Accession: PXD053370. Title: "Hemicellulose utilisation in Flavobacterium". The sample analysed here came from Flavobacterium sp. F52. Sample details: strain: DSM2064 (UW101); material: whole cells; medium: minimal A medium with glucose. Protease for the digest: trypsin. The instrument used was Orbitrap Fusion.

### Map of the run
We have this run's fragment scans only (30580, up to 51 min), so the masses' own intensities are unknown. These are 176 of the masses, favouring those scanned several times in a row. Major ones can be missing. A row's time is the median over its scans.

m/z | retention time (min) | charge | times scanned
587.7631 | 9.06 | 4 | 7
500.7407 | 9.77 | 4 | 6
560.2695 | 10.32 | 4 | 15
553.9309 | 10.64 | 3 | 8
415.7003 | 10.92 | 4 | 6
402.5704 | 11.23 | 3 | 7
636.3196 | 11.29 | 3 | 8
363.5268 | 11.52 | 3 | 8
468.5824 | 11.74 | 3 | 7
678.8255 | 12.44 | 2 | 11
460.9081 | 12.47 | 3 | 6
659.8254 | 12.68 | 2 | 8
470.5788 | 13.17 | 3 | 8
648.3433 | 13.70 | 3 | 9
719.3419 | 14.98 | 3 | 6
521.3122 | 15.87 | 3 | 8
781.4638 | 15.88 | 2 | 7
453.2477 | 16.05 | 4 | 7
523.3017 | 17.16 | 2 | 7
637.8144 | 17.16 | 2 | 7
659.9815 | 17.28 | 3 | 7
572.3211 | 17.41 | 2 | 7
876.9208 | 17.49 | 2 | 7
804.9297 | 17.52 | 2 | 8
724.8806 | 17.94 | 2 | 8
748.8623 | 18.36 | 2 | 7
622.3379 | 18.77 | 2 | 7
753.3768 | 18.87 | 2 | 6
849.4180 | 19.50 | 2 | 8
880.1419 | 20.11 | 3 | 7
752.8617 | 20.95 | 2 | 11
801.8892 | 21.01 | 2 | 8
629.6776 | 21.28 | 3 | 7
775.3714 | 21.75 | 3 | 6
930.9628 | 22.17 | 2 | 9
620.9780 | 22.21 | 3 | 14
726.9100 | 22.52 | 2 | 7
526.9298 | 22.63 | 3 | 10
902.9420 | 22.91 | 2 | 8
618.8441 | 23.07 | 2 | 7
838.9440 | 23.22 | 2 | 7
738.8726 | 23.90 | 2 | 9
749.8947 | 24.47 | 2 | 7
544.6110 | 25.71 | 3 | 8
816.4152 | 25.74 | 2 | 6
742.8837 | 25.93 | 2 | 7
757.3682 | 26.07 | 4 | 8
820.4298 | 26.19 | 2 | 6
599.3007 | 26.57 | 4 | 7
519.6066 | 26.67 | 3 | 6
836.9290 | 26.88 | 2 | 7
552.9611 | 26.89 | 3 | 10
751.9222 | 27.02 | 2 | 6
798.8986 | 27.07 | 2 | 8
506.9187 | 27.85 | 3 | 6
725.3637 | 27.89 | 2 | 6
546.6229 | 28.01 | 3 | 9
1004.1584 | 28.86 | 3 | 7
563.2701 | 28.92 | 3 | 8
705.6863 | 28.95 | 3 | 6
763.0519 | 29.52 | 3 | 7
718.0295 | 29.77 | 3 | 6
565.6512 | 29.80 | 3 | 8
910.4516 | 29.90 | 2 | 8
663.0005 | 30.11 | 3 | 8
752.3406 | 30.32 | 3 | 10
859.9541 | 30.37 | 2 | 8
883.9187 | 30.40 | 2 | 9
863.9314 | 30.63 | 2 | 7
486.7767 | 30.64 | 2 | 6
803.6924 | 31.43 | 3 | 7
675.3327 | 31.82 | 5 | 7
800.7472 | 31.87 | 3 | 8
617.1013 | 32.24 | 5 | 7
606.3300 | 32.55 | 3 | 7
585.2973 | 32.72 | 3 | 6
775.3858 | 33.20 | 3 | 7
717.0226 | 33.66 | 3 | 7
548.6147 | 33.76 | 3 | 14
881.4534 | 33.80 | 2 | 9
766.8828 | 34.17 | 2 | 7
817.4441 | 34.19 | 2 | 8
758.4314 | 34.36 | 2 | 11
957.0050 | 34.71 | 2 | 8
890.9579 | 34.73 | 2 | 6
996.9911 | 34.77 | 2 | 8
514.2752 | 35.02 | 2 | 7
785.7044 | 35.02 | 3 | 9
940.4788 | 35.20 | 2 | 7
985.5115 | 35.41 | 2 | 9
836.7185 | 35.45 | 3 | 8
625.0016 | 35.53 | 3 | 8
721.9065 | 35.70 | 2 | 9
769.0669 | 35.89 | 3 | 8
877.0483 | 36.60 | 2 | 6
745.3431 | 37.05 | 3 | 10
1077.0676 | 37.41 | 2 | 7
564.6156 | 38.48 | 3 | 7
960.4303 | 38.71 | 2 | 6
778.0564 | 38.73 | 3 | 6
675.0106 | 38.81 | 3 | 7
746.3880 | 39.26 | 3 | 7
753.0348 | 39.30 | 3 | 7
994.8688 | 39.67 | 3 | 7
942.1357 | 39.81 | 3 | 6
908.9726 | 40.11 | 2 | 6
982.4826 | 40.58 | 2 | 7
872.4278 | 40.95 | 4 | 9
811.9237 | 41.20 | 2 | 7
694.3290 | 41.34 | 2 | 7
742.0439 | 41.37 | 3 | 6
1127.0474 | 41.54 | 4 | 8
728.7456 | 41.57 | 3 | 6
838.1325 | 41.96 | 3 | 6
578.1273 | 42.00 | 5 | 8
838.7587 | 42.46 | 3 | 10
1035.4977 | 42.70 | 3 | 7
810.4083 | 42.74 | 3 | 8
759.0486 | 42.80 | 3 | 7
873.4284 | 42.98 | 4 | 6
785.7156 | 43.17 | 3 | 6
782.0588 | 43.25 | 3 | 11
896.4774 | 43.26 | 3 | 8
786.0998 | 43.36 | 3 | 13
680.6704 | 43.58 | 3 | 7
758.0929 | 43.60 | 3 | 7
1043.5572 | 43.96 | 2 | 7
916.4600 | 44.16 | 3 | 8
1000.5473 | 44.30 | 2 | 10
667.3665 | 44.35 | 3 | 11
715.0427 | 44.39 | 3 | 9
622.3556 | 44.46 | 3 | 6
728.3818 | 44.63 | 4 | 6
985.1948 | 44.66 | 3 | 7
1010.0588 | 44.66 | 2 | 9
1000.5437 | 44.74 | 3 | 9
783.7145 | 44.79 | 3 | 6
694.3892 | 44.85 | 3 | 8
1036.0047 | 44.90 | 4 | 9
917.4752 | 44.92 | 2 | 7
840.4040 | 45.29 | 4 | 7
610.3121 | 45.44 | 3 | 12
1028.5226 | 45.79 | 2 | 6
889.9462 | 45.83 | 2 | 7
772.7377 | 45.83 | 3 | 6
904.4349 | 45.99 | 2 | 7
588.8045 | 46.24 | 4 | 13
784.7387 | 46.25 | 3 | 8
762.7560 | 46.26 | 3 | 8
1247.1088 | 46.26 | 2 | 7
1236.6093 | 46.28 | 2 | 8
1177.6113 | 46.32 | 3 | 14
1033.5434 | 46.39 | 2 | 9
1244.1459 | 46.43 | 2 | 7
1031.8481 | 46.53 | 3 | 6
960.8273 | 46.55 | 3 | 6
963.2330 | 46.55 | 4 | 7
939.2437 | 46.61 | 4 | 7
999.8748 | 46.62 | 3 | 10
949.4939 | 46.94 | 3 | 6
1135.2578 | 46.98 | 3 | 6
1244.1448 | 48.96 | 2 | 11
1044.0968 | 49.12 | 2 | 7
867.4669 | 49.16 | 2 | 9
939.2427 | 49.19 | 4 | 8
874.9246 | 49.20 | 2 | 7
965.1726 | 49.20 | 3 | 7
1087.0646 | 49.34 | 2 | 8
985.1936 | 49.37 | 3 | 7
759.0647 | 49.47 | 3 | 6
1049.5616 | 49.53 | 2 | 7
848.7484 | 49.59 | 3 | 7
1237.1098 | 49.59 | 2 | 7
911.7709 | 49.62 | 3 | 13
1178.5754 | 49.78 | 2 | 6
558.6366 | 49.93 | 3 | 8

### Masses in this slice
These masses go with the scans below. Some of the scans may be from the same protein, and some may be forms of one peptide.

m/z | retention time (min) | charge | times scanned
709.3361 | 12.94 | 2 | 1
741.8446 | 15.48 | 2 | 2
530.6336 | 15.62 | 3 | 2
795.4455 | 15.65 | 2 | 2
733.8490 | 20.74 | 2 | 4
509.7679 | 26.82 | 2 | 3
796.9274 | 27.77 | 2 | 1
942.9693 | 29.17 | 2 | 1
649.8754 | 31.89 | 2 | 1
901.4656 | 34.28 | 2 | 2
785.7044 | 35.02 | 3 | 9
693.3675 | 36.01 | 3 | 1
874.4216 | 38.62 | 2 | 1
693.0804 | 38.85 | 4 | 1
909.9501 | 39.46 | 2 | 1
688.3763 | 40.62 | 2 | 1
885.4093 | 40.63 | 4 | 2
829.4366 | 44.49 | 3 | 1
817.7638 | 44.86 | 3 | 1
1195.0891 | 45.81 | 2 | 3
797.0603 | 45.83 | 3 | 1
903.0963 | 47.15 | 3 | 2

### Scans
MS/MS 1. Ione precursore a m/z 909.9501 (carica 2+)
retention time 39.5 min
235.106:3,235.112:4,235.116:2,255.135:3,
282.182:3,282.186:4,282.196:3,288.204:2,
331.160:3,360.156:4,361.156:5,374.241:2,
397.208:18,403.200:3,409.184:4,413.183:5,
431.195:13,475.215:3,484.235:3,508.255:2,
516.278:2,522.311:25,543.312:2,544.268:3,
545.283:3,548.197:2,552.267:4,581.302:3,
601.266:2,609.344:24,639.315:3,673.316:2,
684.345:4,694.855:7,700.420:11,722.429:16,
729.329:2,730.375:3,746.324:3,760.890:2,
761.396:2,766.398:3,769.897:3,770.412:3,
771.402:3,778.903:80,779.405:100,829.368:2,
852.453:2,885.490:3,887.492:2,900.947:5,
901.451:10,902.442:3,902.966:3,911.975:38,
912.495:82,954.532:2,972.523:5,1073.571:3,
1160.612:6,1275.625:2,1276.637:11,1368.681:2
Labelled peaks: a2+ (235.11), internal PAI (282.18), y2+ (288.20), b3+ (360.16), internal PAID (397.21), b4-H2O+ (413.18), b4+ (431.20), internal PAIDS (484.24), a5+ (516.28), y4+ (522.31), b5+ (544.27), y5+ (609.34), y12++ (694.86), y6+ (722.43), y13++ (730.38), b7+ (746.32), y14-H2O++ (769.90), y14++ (778.90), y14++ M+1 (779.41), b8-H2O+ (829.37), y15++ (852.45), y7+ (885.49), precursor-H2O++ (900.95), precursor-NH3++ (901.45), y8+ (972.52), y9+ (1073.57), y10+ (1160.61), y11+ (1275.63)
Candidate: DFPAIDSTSYLSPHLR
ID confidence: possible, 50%
Next best: DFPALDSTSYLSPHLR (possible, 50%)

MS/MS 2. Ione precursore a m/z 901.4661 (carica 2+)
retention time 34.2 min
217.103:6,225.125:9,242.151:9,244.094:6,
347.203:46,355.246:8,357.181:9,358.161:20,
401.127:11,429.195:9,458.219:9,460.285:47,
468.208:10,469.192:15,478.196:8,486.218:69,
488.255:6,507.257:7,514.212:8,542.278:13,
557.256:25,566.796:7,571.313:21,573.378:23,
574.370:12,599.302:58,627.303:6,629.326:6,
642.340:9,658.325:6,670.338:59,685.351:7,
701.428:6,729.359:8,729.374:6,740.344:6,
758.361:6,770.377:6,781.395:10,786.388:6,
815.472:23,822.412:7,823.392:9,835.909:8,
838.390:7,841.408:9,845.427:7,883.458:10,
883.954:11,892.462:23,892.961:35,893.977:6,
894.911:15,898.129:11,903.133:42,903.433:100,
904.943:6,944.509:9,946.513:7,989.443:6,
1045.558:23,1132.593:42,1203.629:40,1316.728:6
Labelled peaks: b2-NH3+ (225.13), b2+ (242.15), internal QD (244.09), y3+ (347.20), b3+ (357.18), internal DEL (358.16), internal DELA (429.20), y4+ (460.29), b4-H2O+ (468.21), b4-NH3+ (469.19), b4+ (486.22), y10++ (566.80), y5+ (573.38), b5+ (599.30), a6+ (642.34), b6+ (670.34), y6+ (701.43), b7-NH3+ (740.34), y7+ (815.47), y15-H2O++ (835.91), precursor-H2O++ (892.46), precursor-NH3++ (892.96), y8+ (944.51), y9+ (1045.56), y10+ (1132.59), y11+ (1203.63), y12+ (1316.73)
Candidate: LQDELASTENQILTAR
ID confidence: confident, 99%
Next best: none

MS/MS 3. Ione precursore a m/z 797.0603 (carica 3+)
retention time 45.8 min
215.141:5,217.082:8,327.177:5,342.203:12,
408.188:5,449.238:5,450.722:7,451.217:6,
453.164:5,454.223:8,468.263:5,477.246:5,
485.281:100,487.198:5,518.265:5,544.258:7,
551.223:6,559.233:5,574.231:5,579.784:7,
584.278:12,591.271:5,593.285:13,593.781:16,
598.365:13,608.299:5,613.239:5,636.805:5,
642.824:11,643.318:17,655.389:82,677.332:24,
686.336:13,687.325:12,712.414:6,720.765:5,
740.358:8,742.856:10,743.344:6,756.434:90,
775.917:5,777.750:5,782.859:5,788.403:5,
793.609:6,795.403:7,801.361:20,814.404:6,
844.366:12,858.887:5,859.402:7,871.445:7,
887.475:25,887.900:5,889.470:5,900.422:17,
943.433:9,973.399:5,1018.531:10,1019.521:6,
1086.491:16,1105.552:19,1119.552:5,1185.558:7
Labelled peaks: a2+ (215.14), b3+ (342.20), y4-NH3+ (468.26), y4+ (485.28), y5+ (598.37), y6+ (655.39), b6+ (687.33), y7+ (756.43), b7+ (801.36), y8+ (887.48), b8+ (900.42), y9+ (1018.53), b10+ (1086.49), y10+ (1105.55), b11+ (1185.56)
Candidate: IEVTEDNVADVVSMMTGIPVNR
ID confidence: confident, 99%
Next best: none

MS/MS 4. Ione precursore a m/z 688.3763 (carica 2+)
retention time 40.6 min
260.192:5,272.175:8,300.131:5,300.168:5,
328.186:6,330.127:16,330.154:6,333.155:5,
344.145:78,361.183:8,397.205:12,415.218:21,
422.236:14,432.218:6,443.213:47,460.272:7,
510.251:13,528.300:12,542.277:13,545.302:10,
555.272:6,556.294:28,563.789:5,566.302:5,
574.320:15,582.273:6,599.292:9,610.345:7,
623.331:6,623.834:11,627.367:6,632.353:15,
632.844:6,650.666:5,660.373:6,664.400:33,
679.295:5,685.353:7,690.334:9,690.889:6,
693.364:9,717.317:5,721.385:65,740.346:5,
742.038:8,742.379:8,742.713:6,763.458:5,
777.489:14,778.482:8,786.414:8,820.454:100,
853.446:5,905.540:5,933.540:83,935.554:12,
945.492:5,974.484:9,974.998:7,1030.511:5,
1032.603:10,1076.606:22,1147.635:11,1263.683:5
Labelled peaks: internal DVI (328.19), internal DDV (330.13), internal FNA (333.16), b3+ (344.15), a4+ (415.22), b4+ (443.21), y4+ (460.27), a5+ (528.30), b5+ (556.29), y5+ (574.32), y6+ (721.39), y7+ (820.45), y8+ (933.54), y9+ (1032.60), y10+ (1147.64)
Candidate: IDDVIVFNALEK
ID confidence: confident, 99%
Next best: none

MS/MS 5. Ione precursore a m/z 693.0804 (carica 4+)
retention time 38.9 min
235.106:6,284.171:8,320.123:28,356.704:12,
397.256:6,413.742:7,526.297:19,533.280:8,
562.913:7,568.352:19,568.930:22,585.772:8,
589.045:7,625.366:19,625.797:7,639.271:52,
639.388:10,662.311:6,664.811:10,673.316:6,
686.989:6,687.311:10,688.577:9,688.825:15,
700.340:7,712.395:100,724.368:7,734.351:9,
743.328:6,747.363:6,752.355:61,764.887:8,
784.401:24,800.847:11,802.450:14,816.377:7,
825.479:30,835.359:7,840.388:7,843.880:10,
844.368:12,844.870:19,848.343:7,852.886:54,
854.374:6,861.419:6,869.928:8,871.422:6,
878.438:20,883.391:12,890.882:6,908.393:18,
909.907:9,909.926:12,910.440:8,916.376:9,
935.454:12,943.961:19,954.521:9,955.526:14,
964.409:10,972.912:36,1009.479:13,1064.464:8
Labelled peaks: y2+ (284.17), y6++ (356.70), y3+ (397.26), y4+ (526.30), y9-NH3++ (533.28), y5+ (625.37), b6+ (639.27), y23++++ (664.81), y17+++ (673.32), precursor-H2O++++ (688.58), precursor-NH3++++ (688.83), y12++ (700.34), y6+ (712.40), b7-H2O+ (734.35), b13++ (743.33), b7+ (752.36), b14++ (800.85), y7+ (825.48), b15-H2O++ (835.36), y22+++ (840.39), b15++ (844.37), b15++ M+1 (844.87), y15-NH3++ (869.93), y15++ (878.44), b8+ (883.39), b16++ (908.39), y16-NH3++ (935.45), y16++ (943.96), y8+ (954.52), b17-NH3++ (964.41), b17++ (972.91), y17++ (1009.48), b19-NH3++ (1064.46)
Candidate: IHSGDEIMMDLKDDSQELSVEIHK
ID confidence: confident, 99%
Next best: none
Another precursor seems to contribute: FGDVPYTDKFLAQADAEVYAPAKPR (4+, m/z 693.10): b3+ (320.12), y5+ (568.35), y6+ (639.39), y7+ (802.45)

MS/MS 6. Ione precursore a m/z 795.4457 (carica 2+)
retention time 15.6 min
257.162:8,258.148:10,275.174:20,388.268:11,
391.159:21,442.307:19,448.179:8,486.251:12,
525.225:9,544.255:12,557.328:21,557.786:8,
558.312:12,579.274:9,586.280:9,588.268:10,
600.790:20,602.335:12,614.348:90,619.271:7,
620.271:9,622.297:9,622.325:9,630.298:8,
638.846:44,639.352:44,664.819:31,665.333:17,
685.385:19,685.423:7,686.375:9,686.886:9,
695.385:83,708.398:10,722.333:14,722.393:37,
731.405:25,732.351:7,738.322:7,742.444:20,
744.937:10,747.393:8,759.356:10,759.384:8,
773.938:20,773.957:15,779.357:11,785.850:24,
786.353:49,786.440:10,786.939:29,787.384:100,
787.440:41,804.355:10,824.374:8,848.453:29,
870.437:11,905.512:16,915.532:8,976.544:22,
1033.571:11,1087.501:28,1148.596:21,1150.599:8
Labelled peaks: y2-H2O+ (257.16), y2-NH3+ (258.15), y2+ (275.17), b4+ (442.31), b10-NH3++ (557.79), b6+ (614.35), y12-H2O++ (686.38), y12-NH3++ (686.89), y12++ (695.39), b13++ (722.39), b7+ (742.44), y13++ (744.94), precursor-H2O++ (786.44), precursor-NH3++ (786.94), precursor-NH3++ M+1 (787.44), y7+ (848.45), y8+ (976.54), y10+ (1148.60)
Candidate: TVKIGDKEYPIAQK
ID confidence: likely, 75%
Next best: TVKIGDKYEPIAQK (unlikely, 20%)

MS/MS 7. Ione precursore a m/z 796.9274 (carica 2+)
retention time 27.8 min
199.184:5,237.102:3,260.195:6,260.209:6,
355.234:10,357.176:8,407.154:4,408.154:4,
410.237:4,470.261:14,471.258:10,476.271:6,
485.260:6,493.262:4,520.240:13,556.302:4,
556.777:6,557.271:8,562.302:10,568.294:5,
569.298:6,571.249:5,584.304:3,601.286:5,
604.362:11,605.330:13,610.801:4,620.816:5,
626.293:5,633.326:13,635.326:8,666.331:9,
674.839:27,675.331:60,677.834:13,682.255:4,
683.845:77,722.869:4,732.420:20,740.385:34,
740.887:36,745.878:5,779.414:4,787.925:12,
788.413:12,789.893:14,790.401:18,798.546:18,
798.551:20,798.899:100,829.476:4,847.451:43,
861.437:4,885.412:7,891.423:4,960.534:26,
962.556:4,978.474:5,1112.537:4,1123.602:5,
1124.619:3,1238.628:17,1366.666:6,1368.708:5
Labelled peaks: a2+ (199.18), y2+ (260.20), b3+ (355.23), internal IQD (357.18), internal QDY (407.15), b4+ (470.26), y4+ (476.27), internal IQDY (520.24), y9++ (562.30), y5+ (604.36), a5+ (605.33), y10-H2O++ (610.80), b5+ (633.33), y11-H2O++ (674.84), y11-NH3++ (675.33), y11++ (683.85), y6+ (732.42), y12++ (740.39), y12++ M+1 (740.89), precursor-H2O++ (787.93), precursor-NH3++ (788.41), y7+ (847.45), b7+ (861.44), y8+ (960.53), y9+ (1123.60), y10+ (1238.63), y11+ (1366.67)
Candidate: LIQDYLDQKSELK
ID confidence: confident, 99%
Next best: none

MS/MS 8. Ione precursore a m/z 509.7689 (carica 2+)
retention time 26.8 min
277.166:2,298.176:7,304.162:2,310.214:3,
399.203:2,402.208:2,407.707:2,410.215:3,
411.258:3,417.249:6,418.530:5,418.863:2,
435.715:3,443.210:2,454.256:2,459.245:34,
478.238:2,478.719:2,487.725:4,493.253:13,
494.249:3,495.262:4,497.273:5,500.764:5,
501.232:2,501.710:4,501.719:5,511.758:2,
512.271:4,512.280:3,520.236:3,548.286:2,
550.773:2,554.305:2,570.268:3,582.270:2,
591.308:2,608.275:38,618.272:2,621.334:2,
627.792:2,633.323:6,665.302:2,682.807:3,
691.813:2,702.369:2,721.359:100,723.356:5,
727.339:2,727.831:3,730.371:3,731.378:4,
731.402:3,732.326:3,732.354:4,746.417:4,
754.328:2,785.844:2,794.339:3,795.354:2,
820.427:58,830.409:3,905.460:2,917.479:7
Labelled peaks: b3+ (298.18), y7-NH3++ (402.21), b4+ (411.26), y8++ (459.25), y4+ (493.25), precursor-H2O++ (500.76), y5+ (608.28), y6+ (721.36), y7+ (820.43), y8+ (917.48)
Candidate: TPVLDNFGR
ID confidence: confident, 99%
Next best: none

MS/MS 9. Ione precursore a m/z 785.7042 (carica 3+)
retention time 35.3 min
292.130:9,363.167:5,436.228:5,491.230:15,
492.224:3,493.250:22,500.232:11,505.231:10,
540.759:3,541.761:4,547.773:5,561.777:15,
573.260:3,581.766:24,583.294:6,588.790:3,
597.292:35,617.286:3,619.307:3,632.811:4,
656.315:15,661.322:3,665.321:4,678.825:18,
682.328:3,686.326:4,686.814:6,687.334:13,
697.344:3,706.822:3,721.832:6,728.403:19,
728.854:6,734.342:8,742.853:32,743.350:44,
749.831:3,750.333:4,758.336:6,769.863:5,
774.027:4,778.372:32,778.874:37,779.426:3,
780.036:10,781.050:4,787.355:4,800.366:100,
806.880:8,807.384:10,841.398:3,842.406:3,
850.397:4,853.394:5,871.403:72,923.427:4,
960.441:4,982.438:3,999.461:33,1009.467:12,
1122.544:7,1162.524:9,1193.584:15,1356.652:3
Labelled peaks: internal YQ (292.13), y6-H2O++ (363.17), y3+ (436.23), y9-H2O++ (491.23), y4+ (493.25), y9++ (500.23), b9++ (505.23), b10++ (561.78), y10-NH3++ (573.26), y10++ (581.77), b11++ (597.29), y11++ (617.29), b5+ (619.31), y5+ (656.32), y12-NH3++ (665.32), b12++ (678.83), b13-NH3++ (734.34), b13++ (742.85), y6+ (743.35), y14-NH3++ (758.34), b14-NH3++ (769.86), b14++ (778.37), b14++ M+1 (778.87), precursor-NH3+++ (780.04), y7+ (800.37), b15++ (806.88), b15++ M+1 (807.38), b16-H2O++ (841.40), b16++ (850.40), y8-H2O+ (853.39), y8+ (871.40), b17-NH3++ (923.43), b18++ (960.44), y9-NH3+ (982.44), y9+ (999.46), b9+ (1009.47), b10+ (1122.54), y10+ (1162.52), b11+ (1193.58), b12+ (1356.65)
Candidate: KPYETFGGEIAYQAGSYGFNR
ID confidence: confident, 99%
Next best: none

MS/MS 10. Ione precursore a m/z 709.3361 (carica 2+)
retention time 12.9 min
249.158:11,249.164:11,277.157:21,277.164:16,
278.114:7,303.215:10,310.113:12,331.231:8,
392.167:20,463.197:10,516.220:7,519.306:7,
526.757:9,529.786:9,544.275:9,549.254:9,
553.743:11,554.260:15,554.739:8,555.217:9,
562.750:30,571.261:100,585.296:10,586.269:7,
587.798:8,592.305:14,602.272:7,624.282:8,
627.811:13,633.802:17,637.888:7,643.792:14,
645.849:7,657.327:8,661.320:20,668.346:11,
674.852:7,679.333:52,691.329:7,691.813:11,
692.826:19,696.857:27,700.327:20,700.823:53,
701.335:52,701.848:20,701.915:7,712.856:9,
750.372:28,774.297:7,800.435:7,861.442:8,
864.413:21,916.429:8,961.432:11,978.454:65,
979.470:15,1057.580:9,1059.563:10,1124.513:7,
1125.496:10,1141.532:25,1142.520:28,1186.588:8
Labelled peaks: a2+ (249.16), b2+ (277.16), internal YN (278.11), y2+ (303.22), b4+ (554.26), y10-NH3++ (562.75), y10++ (571.26), y5+ (592.31), y11++ (627.81), y6-H2O+ (661.32), y6+ (679.33), precursor-H2O++ (700.33), precursor-NH3++ (700.82), y7+ (750.37), y8+ (864.41), y9-NH3+ (961.43), y9+ (978.45), y10-NH3+ (1124.51), y10+ (1141.53)
Candidate: YIYNNASSSDKR
ID confidence: confident, 99%
Next best: none

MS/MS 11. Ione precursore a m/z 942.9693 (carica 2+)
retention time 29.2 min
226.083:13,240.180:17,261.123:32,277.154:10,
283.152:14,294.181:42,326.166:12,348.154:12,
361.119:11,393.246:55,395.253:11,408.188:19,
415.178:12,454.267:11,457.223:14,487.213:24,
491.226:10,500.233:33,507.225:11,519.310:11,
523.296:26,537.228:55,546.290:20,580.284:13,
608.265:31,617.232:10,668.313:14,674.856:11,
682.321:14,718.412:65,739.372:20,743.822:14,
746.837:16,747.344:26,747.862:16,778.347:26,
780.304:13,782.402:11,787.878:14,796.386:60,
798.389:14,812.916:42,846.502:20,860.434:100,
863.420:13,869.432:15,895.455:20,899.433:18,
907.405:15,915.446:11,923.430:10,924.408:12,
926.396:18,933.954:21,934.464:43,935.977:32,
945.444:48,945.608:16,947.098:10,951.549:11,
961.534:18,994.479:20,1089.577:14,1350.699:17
Labelled peaks: b2+ (261.12), y2-NH3+ (277.15), y2+ (294.18), internal PVE (326.17), internal FEA (348.15), y3+ (393.25), b3+ (408.19), internal KPVE (454.27), b4+ (537.23), b5+ (608.27), y13++ (674.86), b13++ (682.32), y6+ (718.41), y14++ (739.37), b14++ (746.84), b14++ M+1 (747.34), b7-H2O+ (778.35), b15-NH3++ (787.88), b15++ (796.39), y15++ (812.92), y7+ (846.50), b16++ (860.43), b9+ (924.41), precursor-H2O++ (933.95), precursor-NH3++ (934.46), y8+ (961.53), y10+ (1089.58)
Candidate: PYFEASTGADKPVEVKF
ID confidence: confident, 99%
Next best: none

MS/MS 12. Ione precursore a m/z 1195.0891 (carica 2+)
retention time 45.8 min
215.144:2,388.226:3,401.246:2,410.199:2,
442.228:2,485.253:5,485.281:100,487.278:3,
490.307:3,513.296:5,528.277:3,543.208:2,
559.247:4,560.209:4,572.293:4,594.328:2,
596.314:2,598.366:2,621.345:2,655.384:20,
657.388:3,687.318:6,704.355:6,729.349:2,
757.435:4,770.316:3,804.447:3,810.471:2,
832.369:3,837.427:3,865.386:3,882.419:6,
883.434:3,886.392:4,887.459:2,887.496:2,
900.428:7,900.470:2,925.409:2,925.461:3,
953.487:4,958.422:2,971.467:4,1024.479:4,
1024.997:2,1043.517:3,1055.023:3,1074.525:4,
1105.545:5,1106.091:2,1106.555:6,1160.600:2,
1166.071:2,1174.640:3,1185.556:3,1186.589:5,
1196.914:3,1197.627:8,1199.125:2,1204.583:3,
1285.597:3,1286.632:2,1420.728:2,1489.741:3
The same neutral mass as scan 3, in a different charge state and at about the same time. Recurring here: that scan's b6+, b8+, b11+, y4+, y5+, y6+ and y10+.
Labelled peaks: y3+ (388.23), y4+ (485.28), b5+ (572.29), y5+ (598.37), y6+ (655.38), b6+ (687.32), b8-H2O+ (882.42), b8+ (900.43), b9+ (971.47), y19++ (1024.48), y10+ (1105.55), b11+ (1185.56), y14+ (1489.74)
Candidate: IEVTEDNVADVVSMMTGIPVNR
ID confidence: confident, 99%
Next best: none

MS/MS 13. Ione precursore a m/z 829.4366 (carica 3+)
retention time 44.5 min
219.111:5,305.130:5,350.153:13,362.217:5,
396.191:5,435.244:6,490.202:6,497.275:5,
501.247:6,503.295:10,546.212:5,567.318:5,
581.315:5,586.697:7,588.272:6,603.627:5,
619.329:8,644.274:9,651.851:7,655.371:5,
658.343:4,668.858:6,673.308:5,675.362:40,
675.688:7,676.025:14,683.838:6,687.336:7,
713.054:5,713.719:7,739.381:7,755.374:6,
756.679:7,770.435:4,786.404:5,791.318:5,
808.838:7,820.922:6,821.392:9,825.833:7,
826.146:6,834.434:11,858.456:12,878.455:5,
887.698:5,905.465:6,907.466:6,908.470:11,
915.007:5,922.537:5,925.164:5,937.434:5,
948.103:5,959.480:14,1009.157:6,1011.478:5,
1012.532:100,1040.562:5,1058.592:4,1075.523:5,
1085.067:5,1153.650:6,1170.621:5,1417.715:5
Labelled peaks: b2+ (219.11), b3+ (350.15), y4+ (503.30), y11++ (655.37), y18+++ (713.05), y15++ (907.47), y17++ (1012.53), y8+ (1040.56), y9+ (1153.65)
Candidate: FAMIPIFNNEGVITHWISIQR
ID confidence: probable, 90%
Next best: none

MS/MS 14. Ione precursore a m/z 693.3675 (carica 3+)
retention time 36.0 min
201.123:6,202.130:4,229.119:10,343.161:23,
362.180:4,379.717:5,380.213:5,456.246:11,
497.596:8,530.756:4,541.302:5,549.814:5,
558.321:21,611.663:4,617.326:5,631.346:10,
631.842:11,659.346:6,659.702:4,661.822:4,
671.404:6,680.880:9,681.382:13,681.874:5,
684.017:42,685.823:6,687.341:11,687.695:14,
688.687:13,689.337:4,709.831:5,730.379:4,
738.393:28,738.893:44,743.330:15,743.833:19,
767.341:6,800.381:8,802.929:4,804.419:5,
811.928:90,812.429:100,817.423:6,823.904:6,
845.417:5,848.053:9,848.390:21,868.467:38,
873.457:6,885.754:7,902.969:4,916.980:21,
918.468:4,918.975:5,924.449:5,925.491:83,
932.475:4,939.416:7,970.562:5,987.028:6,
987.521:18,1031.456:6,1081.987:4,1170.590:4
Labelled peaks: a2+ (201.12), b2+ (229.12), b3+ (343.16), b4+ (456.25), y5-NH3+ (541.30), y10++ (549.81), y5+ (558.32), y16+++ (617.33), y11++ (631.35), y6+ (671.40), y12++ (680.88), y12++ M+1 (681.38), precursor-NH3+++ (687.70), y13++ (738.39), y13++ M+1 (738.89), b7-NH3+ (800.38), y14-H2O++ (802.93), y14++ (811.93), y14++ M+1 (812.43), y15++ (868.47), y16-NH3++ (916.98), y16++ (925.49), y9+ (970.56)
Candidate: DINLFDVYQGNKLPEGKK
ID confidence: confident, 99%
Next best: none

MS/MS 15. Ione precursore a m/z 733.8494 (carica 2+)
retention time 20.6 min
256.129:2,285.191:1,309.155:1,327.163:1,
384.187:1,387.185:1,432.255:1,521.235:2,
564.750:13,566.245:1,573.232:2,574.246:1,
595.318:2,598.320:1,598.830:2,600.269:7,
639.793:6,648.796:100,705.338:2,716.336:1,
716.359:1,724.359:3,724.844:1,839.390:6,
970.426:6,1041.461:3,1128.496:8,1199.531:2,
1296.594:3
Labelled peaks: internal PAS (256.13), internal PASA (327.16), y3+ (432.26), y8++ (521.24), y9++ (564.75), internal PASAMD (573.23), y4+ (595.32), y10++ (600.27), y11-H2O++ (639.79), y11++ (648.80), y12++ (705.34), y5+ (724.36), precursor-H2O++ (724.84), y6+ (839.39), y7+ (970.43), y8+ (1041.46), y9+ (1128.50), y10+ (1199.53), y11+ (1296.59)
Candidate: GIPASAMDEYKER
ID confidence: confident, 99%
Next best: none

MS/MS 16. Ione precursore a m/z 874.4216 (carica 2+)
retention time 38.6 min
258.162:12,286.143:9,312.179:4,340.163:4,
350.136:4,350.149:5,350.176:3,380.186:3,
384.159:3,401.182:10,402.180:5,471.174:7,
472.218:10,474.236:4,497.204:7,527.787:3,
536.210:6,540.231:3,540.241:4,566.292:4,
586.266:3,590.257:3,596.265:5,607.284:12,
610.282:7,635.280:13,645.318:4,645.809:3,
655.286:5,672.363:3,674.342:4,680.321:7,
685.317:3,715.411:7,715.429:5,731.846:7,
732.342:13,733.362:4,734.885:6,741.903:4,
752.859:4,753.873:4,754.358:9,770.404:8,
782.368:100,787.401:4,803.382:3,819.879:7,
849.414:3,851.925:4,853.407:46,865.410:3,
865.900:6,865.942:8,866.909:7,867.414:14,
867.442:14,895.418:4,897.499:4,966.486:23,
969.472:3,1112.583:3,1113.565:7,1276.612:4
Labelled peaks: a2+ (258.16), y2+ (312.18), internal PQN (340.16), internal DAY (350.14), b3+ (401.18), b4+ (472.22), internal DAYF (497.20), y4-NH3+ (540.23), a5+ (607.28), b5+ (635.28), y11++ (674.34), y5+ (685.32), y12++ (731.85), y6+ (782.37), y7+ (853.41), precursor-H2O++ (865.41), precursor-NH3++ (865.90), a7+ (867.44), b7+ (895.42), b8+ (966.49), y9+ (1113.57), y10+ (1276.61)
Candidate: WVDAYFLAPQNMHR
ID confidence: confident, 99%
Next best: none

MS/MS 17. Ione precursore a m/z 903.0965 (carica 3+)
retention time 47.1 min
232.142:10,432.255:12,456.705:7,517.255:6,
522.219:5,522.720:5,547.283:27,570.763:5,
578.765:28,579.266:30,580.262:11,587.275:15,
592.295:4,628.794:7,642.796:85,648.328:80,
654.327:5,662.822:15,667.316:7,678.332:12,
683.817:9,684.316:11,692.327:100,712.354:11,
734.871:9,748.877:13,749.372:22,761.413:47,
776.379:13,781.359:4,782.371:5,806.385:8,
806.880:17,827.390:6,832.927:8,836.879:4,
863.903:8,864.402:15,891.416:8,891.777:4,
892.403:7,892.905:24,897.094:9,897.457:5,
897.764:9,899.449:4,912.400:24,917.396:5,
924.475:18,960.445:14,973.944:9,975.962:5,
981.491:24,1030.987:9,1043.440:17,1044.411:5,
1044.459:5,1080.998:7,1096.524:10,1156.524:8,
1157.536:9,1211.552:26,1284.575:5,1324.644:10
Labelled peaks: y2+ (232.14), y4+ (432.26), b8++ (456.71), b9++ (522.22), b9++ M+1 (522.72), y5+ (547.28), b10++ (578.77), b10++ M+1 (579.27), b11++ (642.80), y6+ (648.33), y12++ (662.82), b6+ (667.32), b12-NH3++ (683.82), b12-NH3++ M+1 (684.32), b12++ (692.33), y13++ (712.35), b13++ (748.88), b13++ M+1 (749.37), y7+ (761.41), y14++ (776.38), b7+ (781.36), b14++ (806.39), y15++ (832.93), b15++ (863.90), b15++ M+1 (864.40), b16++ (892.40), precursor-H2O+++ (897.09), b8+ (912.40), y8+ (924.48), b17++ (973.94), y9+ (981.49), b9+ (1043.44), b19++ (1081.00), y10+ (1096.52), b10+ (1156.52), b10+ M+1 (1157.54), y11+ (1211.55), b11+ (1284.58), y12+ (1324.64)
Candidate: AHPDVFNMMLQVLDDGYLTDSLGR
ID confidence: confident, 99%
Next best: none

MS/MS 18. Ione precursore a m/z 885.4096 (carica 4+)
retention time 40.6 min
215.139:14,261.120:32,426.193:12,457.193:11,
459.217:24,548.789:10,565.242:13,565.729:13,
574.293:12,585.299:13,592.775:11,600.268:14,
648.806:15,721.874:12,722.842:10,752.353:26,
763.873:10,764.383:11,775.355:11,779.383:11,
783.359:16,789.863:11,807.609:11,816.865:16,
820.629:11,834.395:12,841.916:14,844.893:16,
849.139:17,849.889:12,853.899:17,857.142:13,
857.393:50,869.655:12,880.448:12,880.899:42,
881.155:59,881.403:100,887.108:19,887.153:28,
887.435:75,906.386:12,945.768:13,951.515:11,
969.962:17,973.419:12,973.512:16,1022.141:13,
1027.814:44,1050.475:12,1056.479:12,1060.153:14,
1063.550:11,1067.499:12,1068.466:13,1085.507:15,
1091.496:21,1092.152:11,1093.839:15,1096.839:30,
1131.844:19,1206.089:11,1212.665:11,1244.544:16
Relative to scan 5, this peptide measures about 769.32 Da heavier. Shared peaks include scan 5's b7+. Moved by the same mass, divided by the ion's charge: scan 5's y22+++ to 1096.84 (y29+++ here), y23++++ to 857.14 (y30++++ here).
Labelled peaks: y2+ (261.12), internal EEPT (457.19), y4+ (459.22), b10++ (565.24), b7+ (752.35), y15-NH3++ (853.90), y30++++ (857.14), y30++++ M+1 (857.39), precursor-H2O++++ (880.90), precursor-NH3++++ (881.16), precursor-NH3++++ M+1 (881.40), y17++ (969.96), y29+++ (1096.84)
Candidate: IHSGDEIMMDLKDDSQELSVEIHKAEEPTNQ
ID confidence: possible, 60%
Next best: something unlisted (possible, 40%)

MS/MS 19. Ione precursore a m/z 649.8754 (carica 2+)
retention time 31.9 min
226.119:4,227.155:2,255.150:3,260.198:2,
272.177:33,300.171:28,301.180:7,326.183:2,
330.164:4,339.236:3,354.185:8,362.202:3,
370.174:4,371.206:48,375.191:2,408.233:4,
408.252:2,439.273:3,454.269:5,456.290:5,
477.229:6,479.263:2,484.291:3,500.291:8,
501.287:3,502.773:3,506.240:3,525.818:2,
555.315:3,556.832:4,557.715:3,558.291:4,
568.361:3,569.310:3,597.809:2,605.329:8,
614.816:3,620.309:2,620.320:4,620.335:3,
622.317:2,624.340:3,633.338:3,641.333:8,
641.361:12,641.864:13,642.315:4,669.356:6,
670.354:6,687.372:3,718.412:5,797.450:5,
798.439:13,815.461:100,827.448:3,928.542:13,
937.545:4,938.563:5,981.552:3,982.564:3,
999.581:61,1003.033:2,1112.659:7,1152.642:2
Labelled peaks: a2+ (272.18), b2+ (300.17), internal PLK (339.24), y3+ (362.20), b3+ (371.21), y7++ (408.23), y4+ (477.23), b4+ (484.29), y9++ (500.29), internal PLKDT (555.32), y10++ (556.83), y5+ (605.33), precursor-NH3++ (641.36), precursor-NH3++ M+1 (641.86), internal PLKDTN (669.36), y6+ (718.41), y7-H2O+ (797.45), y7-NH3+ (798.44), y7+ (815.46), y8+ (928.54), b8+ (937.55), y9-NH3+ (982.56), y9+ (999.58), y10+ (1112.66), b10+ (1152.64)
Candidate: WLALPLKDTNK
ID confidence: confident, 99%
Next best: none

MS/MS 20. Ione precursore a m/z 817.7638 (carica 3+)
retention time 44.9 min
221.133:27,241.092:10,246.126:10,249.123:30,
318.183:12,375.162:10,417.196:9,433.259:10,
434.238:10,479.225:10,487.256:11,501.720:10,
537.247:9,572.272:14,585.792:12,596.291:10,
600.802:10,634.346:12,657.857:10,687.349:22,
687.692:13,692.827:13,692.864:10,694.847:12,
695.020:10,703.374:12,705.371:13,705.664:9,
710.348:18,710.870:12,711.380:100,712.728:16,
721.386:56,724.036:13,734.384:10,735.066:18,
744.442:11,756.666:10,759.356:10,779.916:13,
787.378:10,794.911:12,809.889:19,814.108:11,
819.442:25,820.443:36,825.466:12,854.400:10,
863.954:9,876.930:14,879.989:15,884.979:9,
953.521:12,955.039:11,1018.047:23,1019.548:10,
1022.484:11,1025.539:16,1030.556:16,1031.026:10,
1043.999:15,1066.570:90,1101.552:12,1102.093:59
Labelled peaks: b2+ (249.12), internal PEFL (487.26), y6-H2O+ (703.37), b12++ (710.35), y18+++ (711.38), y6+ (721.39), y19+++ (735.07), y15++ (879.99), y16++ (953.52), y17++ (1018.05), y18++ (1066.57), y19++ (1102.09)
Candidate: TFAPEFLNRIDDVIVFNALEK
ID confidence: probable, 90%
Next best: none

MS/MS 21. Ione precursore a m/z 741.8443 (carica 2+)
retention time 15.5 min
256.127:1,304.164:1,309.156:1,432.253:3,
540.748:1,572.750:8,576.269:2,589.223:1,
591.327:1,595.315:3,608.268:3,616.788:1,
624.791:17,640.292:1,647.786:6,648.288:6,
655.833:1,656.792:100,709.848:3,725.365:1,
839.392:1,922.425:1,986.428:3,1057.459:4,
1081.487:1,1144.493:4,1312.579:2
Against scan 15, this peptide measures about 15.99 Da heavier. Shared peaks include that scan's y3+, y4+ and y6+. Shifted by that mass, divided by the ion's charge: scan 15's y7+ to 986.43, y8+ to 1057.46, y9+ to 1144.49, y9++ to 572.75, y10++ to 608.27.
Labelled peaks: internal PAS (256.13), y2+ (304.16), y3+ (432.25), y9-CH4SO++ (540.75), y9++ (572.75), y10-CH4SO++ (576.27), internal PASAM(+15.99)D (589.22), y4+ (595.32), y10++ (608.27), y11-CH4SO++ (624.79), y11-H2O++ (647.79), y11-NH3++ (648.29), y11++ (656.79), precursor-CH4SO++ (709.85), y6+ (839.39), y7-CH4SO+ (922.43), y7+ (986.43), y8+ (1057.46), y9+ (1144.49), y11+ (1312.58)
Candidate: GIPASAM(+15.99)DEYKER
ID confidence: confident, 99%
Next best: none

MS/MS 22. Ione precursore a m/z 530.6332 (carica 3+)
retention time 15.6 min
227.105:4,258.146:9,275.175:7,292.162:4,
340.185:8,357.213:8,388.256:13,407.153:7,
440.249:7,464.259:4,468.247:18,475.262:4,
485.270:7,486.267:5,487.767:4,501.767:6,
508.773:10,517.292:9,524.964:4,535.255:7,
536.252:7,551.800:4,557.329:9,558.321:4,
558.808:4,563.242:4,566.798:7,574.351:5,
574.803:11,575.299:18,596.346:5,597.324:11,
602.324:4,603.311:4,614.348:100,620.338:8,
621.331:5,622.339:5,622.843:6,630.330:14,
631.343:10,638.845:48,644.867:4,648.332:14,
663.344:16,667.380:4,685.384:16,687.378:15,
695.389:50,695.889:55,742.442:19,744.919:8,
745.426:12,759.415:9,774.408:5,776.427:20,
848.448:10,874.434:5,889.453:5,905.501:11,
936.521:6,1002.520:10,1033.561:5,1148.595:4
Labelled peaks: y2-NH3+ (258.15), y2+ (275.18), b9-H2O++ (508.77), precursor-NH3+++ (524.96), y10++ (574.80), b6-H2O+ (596.35), b6-NH3+ (597.32), b6+ (614.35), y11-H2O++ (622.34), b11++ (622.84), y11++ (631.34), y12++ (695.39), y12++ M+1 (695.89), b7+ (742.44), y13++ (744.92), y13++ M+1 (745.43), y7+ (848.45), y10+ (1148.60)
Candidate: TVKIGDKEYPIAQK
ID confidence: likely, 65%
Next best: TVKIGDKYEPIAQK (unlikely, 30%)

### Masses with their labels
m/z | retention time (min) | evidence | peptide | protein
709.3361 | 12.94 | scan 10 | YIYNNASSSDKR | -
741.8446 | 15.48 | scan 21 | GIPASAM(+15.99)DEYKER | -
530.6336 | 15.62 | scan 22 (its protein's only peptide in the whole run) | TVKIGDKEYPIAQK (uncertain) | MFS transporter, NNP family, nitrate/nitrite transporter (A0ABY0LT16), if the peptide is right (rests on one peptide)
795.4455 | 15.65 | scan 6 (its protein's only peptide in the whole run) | TVKIGDKEYPIAQK (uncertain) | MFS transporter, NNP family, nitrate/nitrite transporter (A0ABY0LT16), if the peptide is right (rests on one peptide)
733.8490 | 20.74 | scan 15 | GIPASAMDEYKER | -
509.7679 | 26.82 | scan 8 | TPVLDNFGR | clpC
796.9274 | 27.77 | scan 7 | LIQDYLDQKSELK | -
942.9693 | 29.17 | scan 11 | PYFEASTGADKPVEVKF | LemA family protein (A0A444W1I9)
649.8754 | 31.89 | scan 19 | WLALPLKDTNK | -
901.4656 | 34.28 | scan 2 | LQDELASTENQILTAR | LemA family protein (A0A444W1I9)
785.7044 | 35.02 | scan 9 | KPYETFGGEIAYQAGSYGFNR | -
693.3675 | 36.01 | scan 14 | DINLFDVYQGNKLPEGKK | -
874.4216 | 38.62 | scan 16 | WVDAYFLAPQNMHR | -
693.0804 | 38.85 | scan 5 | IHSGDEIMMDLKDDSQELSVEIHK | a variant or close relative of clpC
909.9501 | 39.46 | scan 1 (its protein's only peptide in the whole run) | DFPAIDSTSYLSPHLR (I or L uncertain) | Deoxyribodipyrimidine photo-lyase (A0ABY0M4U1) (rests on one peptide)
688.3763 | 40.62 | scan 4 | IDDVIVFNALEK | clpC
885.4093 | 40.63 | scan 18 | IHSGDEIMMDLKDDSQELSVEIHKAEEPTNQ (uncertain) | a variant or close relative of clpC, if the peptide is right
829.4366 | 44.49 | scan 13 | FAMIPIFNNEGVITHWISIQR | -
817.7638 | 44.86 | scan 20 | TFAPEFLNRIDDVIVFNALEK | clpC
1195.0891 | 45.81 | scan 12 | IEVTEDNVADVVSMMTGIPVNR | clpC
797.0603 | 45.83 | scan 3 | IEVTEDNVADVVSMMTGIPVNR | clpC
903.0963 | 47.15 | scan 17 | AHPDVFNMMLQVLDDGYLTDSLGR | clpC

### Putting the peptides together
- Scans 2 and 11: 2 peptides of LemA family protein (NU08_1251, A0A444W1I9, Flavobacterium anhuiense). These scans cover residues 133-148 and 178-194 of its 194 residues.
- Scans 3, 4, 5, 8, 12, 17 and 20: 6 peptides of ATP-dependent Clp protease ATP-binding subunit ClpC (clpC, A0AAC9CY99, Flavobacterium anhuiense) or of its close relatives. Scan 18 may belong here too.